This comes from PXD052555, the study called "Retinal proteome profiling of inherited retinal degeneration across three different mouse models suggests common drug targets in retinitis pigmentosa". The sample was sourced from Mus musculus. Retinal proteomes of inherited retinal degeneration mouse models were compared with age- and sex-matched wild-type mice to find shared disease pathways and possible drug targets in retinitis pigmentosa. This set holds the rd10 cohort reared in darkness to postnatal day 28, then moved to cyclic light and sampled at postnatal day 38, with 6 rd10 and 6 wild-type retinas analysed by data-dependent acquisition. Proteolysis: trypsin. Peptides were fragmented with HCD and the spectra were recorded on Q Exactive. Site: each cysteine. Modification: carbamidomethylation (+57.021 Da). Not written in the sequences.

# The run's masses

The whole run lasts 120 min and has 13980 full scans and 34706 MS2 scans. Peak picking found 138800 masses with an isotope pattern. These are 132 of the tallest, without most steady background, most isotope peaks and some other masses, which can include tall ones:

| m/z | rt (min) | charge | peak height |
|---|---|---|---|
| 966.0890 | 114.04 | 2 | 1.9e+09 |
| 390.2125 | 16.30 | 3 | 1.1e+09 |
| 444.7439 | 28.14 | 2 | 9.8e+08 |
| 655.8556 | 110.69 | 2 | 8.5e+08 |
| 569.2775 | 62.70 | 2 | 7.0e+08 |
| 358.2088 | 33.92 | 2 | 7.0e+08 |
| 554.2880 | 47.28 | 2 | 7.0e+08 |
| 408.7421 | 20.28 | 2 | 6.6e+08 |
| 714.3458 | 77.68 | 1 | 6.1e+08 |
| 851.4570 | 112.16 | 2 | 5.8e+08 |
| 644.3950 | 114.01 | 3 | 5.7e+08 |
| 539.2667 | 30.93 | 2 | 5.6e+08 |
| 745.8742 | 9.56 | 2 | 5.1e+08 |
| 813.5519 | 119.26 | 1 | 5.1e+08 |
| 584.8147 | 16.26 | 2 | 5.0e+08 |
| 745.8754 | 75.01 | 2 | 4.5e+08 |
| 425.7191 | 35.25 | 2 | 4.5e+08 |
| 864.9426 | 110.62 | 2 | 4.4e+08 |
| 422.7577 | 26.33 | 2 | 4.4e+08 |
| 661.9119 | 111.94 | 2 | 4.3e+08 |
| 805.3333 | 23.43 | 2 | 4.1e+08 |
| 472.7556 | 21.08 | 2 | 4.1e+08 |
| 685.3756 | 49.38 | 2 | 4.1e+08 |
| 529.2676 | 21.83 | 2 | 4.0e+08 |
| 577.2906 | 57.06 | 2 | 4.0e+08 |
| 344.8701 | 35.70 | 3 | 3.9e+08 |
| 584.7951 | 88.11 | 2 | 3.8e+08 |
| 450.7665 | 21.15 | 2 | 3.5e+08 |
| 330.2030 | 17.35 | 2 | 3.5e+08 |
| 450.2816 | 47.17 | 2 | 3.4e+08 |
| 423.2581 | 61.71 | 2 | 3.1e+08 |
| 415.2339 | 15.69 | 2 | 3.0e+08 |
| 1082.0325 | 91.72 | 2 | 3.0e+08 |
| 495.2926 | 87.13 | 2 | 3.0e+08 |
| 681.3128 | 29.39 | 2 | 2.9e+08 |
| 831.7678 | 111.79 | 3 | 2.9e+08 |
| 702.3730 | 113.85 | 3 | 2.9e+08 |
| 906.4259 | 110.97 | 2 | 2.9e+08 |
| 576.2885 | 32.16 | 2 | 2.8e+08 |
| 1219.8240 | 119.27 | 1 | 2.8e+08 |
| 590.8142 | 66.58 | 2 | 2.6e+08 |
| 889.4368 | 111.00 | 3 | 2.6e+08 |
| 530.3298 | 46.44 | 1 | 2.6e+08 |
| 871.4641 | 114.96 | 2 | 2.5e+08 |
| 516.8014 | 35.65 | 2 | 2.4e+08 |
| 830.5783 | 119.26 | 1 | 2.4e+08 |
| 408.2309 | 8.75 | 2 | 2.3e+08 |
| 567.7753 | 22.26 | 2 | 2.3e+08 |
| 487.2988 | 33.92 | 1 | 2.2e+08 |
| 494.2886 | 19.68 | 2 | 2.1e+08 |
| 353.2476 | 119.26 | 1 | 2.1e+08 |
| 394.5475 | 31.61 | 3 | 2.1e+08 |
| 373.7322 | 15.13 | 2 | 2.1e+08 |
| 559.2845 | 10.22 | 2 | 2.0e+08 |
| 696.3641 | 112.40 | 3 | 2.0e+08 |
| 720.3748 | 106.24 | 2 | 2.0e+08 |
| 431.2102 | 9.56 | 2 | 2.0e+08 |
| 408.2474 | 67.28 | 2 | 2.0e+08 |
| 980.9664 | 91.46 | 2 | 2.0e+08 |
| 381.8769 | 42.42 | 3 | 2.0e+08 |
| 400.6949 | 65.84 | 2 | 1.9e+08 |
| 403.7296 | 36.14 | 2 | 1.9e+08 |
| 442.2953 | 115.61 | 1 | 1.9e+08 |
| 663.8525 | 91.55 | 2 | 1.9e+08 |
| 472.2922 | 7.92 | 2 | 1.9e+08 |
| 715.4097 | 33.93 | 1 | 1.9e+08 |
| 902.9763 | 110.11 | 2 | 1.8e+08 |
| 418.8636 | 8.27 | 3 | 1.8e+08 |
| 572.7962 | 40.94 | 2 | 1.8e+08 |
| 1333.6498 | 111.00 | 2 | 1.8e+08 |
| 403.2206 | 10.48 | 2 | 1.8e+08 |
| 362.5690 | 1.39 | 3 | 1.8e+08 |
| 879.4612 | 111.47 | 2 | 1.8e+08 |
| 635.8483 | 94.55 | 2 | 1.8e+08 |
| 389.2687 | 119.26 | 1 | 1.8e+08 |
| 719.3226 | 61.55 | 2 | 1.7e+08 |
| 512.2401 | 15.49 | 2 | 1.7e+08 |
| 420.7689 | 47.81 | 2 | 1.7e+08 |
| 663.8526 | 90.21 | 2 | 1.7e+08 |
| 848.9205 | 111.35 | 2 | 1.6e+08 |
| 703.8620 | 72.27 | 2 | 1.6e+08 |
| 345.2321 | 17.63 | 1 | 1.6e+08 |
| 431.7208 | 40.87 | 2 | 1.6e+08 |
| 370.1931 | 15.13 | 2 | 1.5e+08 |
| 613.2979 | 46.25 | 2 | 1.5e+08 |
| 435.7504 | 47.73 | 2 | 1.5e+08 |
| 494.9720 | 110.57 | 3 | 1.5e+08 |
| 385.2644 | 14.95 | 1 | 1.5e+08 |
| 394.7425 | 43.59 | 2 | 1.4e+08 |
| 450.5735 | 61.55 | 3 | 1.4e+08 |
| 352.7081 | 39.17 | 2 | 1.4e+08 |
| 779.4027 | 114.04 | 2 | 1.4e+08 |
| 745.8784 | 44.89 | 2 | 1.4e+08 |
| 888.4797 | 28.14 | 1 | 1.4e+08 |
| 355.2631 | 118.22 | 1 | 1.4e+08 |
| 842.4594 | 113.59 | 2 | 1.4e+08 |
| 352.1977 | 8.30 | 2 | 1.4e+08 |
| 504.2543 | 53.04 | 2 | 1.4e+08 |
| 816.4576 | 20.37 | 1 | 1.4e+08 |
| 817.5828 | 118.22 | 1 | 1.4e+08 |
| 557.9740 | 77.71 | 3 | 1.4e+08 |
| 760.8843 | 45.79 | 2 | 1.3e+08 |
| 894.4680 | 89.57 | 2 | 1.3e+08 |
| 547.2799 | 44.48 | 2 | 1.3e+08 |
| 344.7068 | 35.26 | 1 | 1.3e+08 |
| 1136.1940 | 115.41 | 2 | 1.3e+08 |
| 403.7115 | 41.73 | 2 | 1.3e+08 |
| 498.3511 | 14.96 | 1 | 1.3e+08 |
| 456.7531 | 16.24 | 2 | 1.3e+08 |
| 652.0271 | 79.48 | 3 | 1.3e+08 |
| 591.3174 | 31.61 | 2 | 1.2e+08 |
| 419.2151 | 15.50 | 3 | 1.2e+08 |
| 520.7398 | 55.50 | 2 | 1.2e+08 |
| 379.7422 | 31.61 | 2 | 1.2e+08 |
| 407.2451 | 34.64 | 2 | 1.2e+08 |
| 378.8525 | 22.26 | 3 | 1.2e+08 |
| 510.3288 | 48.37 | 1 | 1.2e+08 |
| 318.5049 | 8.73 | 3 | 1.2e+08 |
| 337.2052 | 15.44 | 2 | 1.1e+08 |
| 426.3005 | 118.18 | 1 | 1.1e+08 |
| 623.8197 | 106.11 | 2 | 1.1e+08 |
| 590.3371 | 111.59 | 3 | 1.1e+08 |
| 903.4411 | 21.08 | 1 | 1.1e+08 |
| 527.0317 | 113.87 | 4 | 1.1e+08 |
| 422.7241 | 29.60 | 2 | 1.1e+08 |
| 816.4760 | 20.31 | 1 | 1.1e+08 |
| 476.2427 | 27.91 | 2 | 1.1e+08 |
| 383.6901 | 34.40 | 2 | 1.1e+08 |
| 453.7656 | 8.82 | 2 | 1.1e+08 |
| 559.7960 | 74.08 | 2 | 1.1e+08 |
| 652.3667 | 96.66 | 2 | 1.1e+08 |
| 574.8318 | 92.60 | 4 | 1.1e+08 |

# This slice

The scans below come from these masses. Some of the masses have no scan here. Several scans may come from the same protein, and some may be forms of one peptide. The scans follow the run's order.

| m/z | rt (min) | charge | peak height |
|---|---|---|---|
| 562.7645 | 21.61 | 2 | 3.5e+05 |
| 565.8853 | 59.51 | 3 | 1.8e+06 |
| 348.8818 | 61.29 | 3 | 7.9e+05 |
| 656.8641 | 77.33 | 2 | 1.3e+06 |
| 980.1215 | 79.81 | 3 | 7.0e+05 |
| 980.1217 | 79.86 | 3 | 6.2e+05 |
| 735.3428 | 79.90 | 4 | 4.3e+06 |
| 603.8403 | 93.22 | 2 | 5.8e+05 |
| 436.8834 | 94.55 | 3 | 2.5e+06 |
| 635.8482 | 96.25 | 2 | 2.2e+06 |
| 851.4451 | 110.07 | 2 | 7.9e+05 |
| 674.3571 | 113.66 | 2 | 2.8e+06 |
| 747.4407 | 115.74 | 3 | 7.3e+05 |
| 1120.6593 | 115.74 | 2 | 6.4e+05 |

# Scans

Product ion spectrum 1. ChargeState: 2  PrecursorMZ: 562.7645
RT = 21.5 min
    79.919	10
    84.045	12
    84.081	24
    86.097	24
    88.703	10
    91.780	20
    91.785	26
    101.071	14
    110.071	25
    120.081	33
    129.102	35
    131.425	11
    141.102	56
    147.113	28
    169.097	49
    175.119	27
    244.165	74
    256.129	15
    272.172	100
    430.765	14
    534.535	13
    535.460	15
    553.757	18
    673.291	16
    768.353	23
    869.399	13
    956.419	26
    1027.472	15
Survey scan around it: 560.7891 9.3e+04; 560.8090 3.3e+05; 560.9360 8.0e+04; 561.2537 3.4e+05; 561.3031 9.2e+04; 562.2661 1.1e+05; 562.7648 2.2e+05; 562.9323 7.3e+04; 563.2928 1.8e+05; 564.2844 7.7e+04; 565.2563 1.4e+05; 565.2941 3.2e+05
Candidate: PASTSGTGFGDK
Reliability: 0.90
Could also be: none close
Source protein: Nuclear pore complex protein Nup153 (Nup153, E9Q3G8)
Ions assigned:
84.081,K-NH3 immonium
120.081,F immonium
129.102,y1-H2O
141.102,a2
147.113,y1
169.097,b2
256.129,b3
553.757,precursor-H2O^2+
768.353,y8
869.399,y9
1027.472,y11

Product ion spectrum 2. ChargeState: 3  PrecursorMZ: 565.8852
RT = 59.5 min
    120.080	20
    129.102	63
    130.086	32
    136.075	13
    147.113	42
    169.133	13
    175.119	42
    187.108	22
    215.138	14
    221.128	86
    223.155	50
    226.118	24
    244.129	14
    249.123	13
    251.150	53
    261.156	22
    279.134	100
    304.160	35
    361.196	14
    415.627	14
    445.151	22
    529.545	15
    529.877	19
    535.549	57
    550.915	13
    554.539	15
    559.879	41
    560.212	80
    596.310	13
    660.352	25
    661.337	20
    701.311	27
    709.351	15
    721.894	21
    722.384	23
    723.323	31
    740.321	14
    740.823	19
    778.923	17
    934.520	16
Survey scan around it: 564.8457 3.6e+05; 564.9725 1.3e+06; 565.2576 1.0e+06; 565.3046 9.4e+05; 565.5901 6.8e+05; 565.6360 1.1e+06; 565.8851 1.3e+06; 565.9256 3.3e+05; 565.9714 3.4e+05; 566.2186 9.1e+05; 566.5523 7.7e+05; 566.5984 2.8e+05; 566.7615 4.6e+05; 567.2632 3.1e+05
Candidate: CCEEVRDYIEER with a calcium ion in place of two protons (+37.947 Da); the site is not settled
Reliability: 0.35
Could also be: none close
Source protein: Guanine nucleotide-binding protein G(T) subunit gamma-T1 (Gngt1, Q61012), if the peptide is right
Ions assigned:
136.075,Y immonium
175.119,y1
304.160,y2
559.879,precursor-H2O^3+
560.212,precursor-NH3^3+
709.351,y5

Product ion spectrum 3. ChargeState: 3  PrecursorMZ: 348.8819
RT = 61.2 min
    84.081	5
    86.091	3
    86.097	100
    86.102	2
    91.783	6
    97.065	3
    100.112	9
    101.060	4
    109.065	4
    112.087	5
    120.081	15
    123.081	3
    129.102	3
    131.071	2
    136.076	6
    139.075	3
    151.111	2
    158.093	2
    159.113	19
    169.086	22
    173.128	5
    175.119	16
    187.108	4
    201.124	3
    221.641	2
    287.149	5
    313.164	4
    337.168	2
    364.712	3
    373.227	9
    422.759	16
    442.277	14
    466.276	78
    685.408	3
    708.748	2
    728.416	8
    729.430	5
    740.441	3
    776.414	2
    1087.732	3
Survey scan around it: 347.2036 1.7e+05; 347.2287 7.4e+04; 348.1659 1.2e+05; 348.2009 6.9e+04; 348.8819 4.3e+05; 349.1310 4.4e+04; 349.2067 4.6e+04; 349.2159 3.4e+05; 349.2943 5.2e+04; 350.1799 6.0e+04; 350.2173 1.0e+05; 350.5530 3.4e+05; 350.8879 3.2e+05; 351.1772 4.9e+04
Candidate: ISVFRPGLR
Reliability: 0.99
Could also be: none close
Source protein: Single-stranded DNA-binding protein (Ssbp1, Q8R2K3)
Ions assigned:
86.097,L/I immonium
112.087,R-NH3 immonium
120.081,F immonium
158.093,y1-NH3
159.113,int. SV-CO
173.128,a2
175.119,y1
187.108,int. SV
201.124,b2
221.641,y4^2+
364.712,y6-NH3^2+
373.227,y6^2+
422.759,y7^2+
442.277,y4
466.276,y8^2+
728.416,y6-NH3

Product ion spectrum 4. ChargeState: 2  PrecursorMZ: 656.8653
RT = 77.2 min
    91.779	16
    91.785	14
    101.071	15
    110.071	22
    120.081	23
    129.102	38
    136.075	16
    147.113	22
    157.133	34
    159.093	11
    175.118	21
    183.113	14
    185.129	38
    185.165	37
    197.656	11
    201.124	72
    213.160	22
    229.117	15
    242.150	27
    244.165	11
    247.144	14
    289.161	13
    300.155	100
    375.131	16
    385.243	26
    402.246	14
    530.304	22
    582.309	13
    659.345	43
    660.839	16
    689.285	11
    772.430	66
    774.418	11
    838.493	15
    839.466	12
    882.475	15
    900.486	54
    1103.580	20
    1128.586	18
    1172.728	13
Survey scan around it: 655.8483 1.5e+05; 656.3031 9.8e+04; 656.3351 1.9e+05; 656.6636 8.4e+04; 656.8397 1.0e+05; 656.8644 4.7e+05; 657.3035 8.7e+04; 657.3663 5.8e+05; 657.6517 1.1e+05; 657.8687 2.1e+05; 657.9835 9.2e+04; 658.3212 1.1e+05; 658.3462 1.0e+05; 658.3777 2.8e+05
Candidate: LADIQIEQLNR
Reliability: 0.99
Could also be: none close
Source protein: Prefoldin subunit 1 (Pfdn1, Q9CWM4)
Ions assigned:
101.071,Q immonium
157.133,a2
175.118,y1
185.129,b2
201.124,int. DI-CO
229.117,int. DI
242.150,int. IQ
289.161,y2
300.155,b3
402.246,y3
530.304,y4
659.345,y5
772.430,y6
882.475,y7-H2O
900.486,y7
1128.586,y9

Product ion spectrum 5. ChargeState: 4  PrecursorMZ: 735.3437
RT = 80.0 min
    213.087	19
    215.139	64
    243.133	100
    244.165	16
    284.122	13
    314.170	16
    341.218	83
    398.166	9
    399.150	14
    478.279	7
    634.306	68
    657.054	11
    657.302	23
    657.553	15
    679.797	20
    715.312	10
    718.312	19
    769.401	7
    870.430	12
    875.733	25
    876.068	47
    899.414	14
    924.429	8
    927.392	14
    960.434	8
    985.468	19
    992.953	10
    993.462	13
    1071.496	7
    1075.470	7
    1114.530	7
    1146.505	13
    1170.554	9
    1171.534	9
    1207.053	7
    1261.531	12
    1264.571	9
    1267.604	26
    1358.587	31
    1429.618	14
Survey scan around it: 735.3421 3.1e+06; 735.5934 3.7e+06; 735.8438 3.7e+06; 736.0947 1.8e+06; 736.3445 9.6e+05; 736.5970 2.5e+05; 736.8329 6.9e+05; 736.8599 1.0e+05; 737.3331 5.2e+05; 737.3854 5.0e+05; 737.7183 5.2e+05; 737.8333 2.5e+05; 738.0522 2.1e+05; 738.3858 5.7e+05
Candidate: LEAPDADELPRSDFDPGQDTYQHPPK
Reliability: 0.99
Could also be: none close
Source protein: Aconitate hydratase, mitochondrial (Aco2, Q99KI0)
Ions assigned:
213.087,int. PD
215.139,a2
243.133,b2
244.165,y2
284.122,int. APD
314.170,b3
341.218,y3
398.166,int. DPGQ
399.150,int. PDAD
478.279,y4
634.306,y11^2+
657.054,y23^4+
657.302,y23^4+ isotope
657.553,y23^4+ 2nd isotope
718.312,int. PRSDFD
769.401,y6
875.733,y23^3+
876.068,y23^3+ isotope
899.414,y24^3+
985.468,y8
992.953,y17^2+
993.462,y17^2+ isotope
1170.554,y10
1171.534,y20^2+
1207.053,y21^2+
1264.571,y22^2+
1267.604,y11

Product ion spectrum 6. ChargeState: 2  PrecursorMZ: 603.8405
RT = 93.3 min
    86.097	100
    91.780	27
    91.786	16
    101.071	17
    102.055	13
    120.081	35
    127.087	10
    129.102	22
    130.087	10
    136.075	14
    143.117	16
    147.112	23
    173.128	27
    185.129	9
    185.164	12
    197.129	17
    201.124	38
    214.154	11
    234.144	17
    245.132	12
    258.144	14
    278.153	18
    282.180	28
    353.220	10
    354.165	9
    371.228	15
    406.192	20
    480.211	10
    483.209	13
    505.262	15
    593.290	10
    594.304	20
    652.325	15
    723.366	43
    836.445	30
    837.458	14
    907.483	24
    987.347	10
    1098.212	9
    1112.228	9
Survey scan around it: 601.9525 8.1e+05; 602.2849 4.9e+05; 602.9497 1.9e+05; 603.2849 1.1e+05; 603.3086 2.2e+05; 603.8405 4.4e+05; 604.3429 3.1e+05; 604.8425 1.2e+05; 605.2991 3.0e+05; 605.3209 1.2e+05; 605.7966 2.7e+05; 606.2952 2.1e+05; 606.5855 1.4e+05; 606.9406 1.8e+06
Candidate: LSVAIAFVGDSK
Reliability: 0.99
Could also be: none close
Source protein: Retinal-specific phospholipid-transporting ATPase ABCA4 (Abca4, O35600)
Ions assigned:
86.097,L/I immonium
120.081,F immonium
129.102,y1-H2O
130.087,y1-NH3
147.112,y1
173.128,a2
185.129,int. AI
201.124,b2
234.144,y2
258.144,int. SVA
282.180,b3-H2O
353.220,b4-H2O
371.228,b4
406.192,y4
505.262,y5
652.325,y6
723.366,y7
836.445,y8
907.483,y9

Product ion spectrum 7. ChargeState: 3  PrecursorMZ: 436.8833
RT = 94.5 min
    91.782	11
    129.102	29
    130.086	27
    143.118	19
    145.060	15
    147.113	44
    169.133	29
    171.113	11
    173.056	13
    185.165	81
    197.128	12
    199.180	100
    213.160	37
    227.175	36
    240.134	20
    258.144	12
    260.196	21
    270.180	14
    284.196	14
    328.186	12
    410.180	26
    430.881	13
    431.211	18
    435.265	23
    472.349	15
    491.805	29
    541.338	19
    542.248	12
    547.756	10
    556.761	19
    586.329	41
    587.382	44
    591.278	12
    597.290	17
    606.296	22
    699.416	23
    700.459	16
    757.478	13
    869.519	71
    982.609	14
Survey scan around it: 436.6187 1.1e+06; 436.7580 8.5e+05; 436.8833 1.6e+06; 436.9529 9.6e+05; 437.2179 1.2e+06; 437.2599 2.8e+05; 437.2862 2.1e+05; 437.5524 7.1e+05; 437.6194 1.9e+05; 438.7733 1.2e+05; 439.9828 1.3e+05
Candidate: PVINIEDLTEK, carrying a calcium ion in place of two protons (+37.947 Da) at an undetermined site
Reliability: 0.40
Could also be: none close
Source protein: Guanine nucleotide-binding protein G(T) subunit gamma-T1 (Gngt1, Q61012), if the peptide is right
Ions assigned:
129.102,y1-H2O
130.086,y1-NH3
147.113,y1
169.133,a2
197.128,b2
258.144,y2-H2O
430.881,precursor-H2O^3+
431.211,precursor-NH3^3+
547.756,y9-H2O^2+
556.761,y9^2+
597.290,y10-H2O^2+
606.296,y10^2+

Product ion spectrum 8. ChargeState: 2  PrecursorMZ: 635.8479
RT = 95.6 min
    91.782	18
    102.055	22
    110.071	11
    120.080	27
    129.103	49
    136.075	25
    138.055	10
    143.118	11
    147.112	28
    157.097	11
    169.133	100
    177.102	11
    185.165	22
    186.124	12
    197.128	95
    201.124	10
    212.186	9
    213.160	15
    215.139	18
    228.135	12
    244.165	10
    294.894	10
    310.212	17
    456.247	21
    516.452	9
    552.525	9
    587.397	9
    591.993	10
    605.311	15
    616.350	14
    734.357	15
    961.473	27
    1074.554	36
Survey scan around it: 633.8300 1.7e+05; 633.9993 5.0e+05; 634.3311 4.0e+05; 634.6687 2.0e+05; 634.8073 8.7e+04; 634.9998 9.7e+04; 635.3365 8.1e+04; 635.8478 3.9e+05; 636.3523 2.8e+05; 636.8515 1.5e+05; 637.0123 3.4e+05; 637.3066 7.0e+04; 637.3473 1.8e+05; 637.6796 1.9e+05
Candidate: PVINIEDLTEK
Reliability: 0.99
Could also be: none close
Source protein: Guanine nucleotide-binding protein G(T) subunit gamma-T1 (Gngt1, Q61012)
Ions assigned:
102.055,E immonium
129.103,y1-H2O
147.112,y1
169.133,a2
185.165,int. VI-CO
197.128,b2
213.160,int. VI
215.139,int. LT
228.135,int. IN
310.212,b3
605.311,y5
734.357,y6
961.473,y8
1074.554,y9

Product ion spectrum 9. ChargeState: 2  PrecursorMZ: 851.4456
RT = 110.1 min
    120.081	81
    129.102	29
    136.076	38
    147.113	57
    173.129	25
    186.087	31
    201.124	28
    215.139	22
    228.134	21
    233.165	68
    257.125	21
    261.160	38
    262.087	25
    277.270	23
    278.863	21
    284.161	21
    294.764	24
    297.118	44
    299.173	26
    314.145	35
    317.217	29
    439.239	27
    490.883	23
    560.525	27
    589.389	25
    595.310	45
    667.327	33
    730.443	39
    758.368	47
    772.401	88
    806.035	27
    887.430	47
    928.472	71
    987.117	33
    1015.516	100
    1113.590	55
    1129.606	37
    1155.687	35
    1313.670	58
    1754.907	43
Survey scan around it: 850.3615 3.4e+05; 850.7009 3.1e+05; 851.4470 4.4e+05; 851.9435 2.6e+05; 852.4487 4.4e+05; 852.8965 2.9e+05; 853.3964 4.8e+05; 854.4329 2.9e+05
Candidate: LFQGQLSGLYYDGLK
Reliability: 0.99
Could also be: none close
Source protein: Neurexin-3 (Nrxn3, Q6P9K9)
Ions assigned:
120.081,F immonium
129.102,y1-H2O
136.076,Y immonium
147.113,y1
173.129,int. LS-CO
186.087,int. QG
201.124,int. LS
233.165,a2
261.160,b2
299.173,int. GQL
314.145,int. QGQ
317.217,y3
595.310,y5
758.368,y6
928.472,y8
1015.516,y9
1313.670,y12

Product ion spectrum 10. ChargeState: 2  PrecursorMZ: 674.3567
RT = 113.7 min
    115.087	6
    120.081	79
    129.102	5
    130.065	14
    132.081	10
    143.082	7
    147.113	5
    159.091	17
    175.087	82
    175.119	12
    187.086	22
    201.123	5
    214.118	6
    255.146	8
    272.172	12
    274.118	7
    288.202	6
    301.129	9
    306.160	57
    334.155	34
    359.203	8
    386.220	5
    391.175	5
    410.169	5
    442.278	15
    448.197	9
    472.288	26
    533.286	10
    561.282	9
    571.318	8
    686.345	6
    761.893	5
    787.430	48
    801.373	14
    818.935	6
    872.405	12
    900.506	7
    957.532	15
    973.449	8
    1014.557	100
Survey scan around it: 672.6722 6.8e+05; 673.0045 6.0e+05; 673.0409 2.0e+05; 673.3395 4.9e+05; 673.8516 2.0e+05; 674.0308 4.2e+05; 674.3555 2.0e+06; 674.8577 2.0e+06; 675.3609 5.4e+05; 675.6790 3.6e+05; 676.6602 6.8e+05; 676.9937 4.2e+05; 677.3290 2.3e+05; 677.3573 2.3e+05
Candidate: FWGGILSDLSPR
Reliability: 0.99
Could also be: none close
Source protein: Retinal-specific phospholipid-transporting ATPase ABCA4 (Abca4, O35600)
Ions assigned:
120.081,F immonium
159.091,W immonium
175.119,y1
201.123,int. LS
255.146,y2-NH3
272.172,y2
301.129,int. WGG
306.160,a2
334.155,b2
359.203,y3
391.175,b3
448.197,b4
472.288,y4
533.286,a5
561.282,b5
787.430,y7
900.506,y8
957.532,y9
1014.557,y10

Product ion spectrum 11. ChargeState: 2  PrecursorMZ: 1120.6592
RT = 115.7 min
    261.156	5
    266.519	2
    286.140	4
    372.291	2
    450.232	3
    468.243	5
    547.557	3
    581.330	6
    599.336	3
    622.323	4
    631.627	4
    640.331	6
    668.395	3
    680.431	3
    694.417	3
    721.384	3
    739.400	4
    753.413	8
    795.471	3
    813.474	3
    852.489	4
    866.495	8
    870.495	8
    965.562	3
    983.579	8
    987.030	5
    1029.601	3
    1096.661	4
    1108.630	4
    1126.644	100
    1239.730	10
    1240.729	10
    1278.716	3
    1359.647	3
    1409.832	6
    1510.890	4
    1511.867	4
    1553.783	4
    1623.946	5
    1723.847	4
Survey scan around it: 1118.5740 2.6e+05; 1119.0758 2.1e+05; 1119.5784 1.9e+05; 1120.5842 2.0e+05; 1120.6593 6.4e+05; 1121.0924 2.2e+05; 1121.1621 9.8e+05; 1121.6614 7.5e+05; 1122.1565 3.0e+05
Candidate: TTTLSILTGLLPPTSGTVLIGGK
Reliability: 0.90
Could also be: none close
Source protein: Retinal-specific phospholipid-transporting ATPase ABCA4 (Abca4, O35600)
Ions assigned:
261.156,y3
286.140,b3-H2O
599.336,b6-H2O
668.395,y14-NH3^2+
813.474,b8-H2O
870.495,b9-H2O
983.579,b10-H2O
1029.601,y11
1096.661,b11-H2O
1108.630,y12-H2O
1126.644,y12
1239.730,y13
1240.729,y13 isotope
1409.832,b14
1510.890,y16
1623.946,y17

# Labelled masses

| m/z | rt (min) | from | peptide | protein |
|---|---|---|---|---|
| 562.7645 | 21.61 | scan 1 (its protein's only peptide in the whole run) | PASTSGTGFGDK | Nup153 (rests on one peptide) |
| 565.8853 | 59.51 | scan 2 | CCEEVRDYIEER with a calcium ion in place of two protons (+37.947 Da); the site is not settled (only a guess) | Gngt1, if the peptide is right |
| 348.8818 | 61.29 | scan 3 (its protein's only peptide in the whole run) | ISVFRPGLR | Ssbp1 (rests on one peptide) |
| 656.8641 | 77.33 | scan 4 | LADIQIEQLNR | Pfdn1 |
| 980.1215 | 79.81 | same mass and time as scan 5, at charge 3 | LEAPDADELPRSDFDPGQDTYQHPPK | Aco2 |
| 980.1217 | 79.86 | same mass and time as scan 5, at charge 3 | LEAPDADELPRSDFDPGQDTYQHPPK | Aco2 |
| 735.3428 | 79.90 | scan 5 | LEAPDADELPRSDFDPGQDTYQHPPK | Aco2 |
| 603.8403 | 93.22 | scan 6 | LSVAIAFVGDSK | Abca4 |
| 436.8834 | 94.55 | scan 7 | PVINIEDLTEK and a calcium ion in place of two protons (+37.947 Da), position not fixed by the fragments (only a guess) | Gngt1, if the peptide is right |
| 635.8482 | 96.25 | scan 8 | PVINIEDLTEK | Gngt1 |
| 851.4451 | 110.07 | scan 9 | LFQGQLSGLYYDGLK | Nrxn3 |
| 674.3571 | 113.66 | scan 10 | FWGGILSDLSPR | Abca4 |
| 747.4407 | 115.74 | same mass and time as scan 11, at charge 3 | TTTLSILTGLLPPTSGTVLIGGK | Abca4 |
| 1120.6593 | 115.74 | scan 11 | TTTLSILTGLLPPTSGTVLIGGK | Abca4 |

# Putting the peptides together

- Scans 6, 10 and 11: 3 peptides of Retinal-specific phospholipid-transporting ATPase ABCA4 (Abca4, O35600). These scans cover residues 272-283, 970-992 and 1070-1081 of its 2310 residues.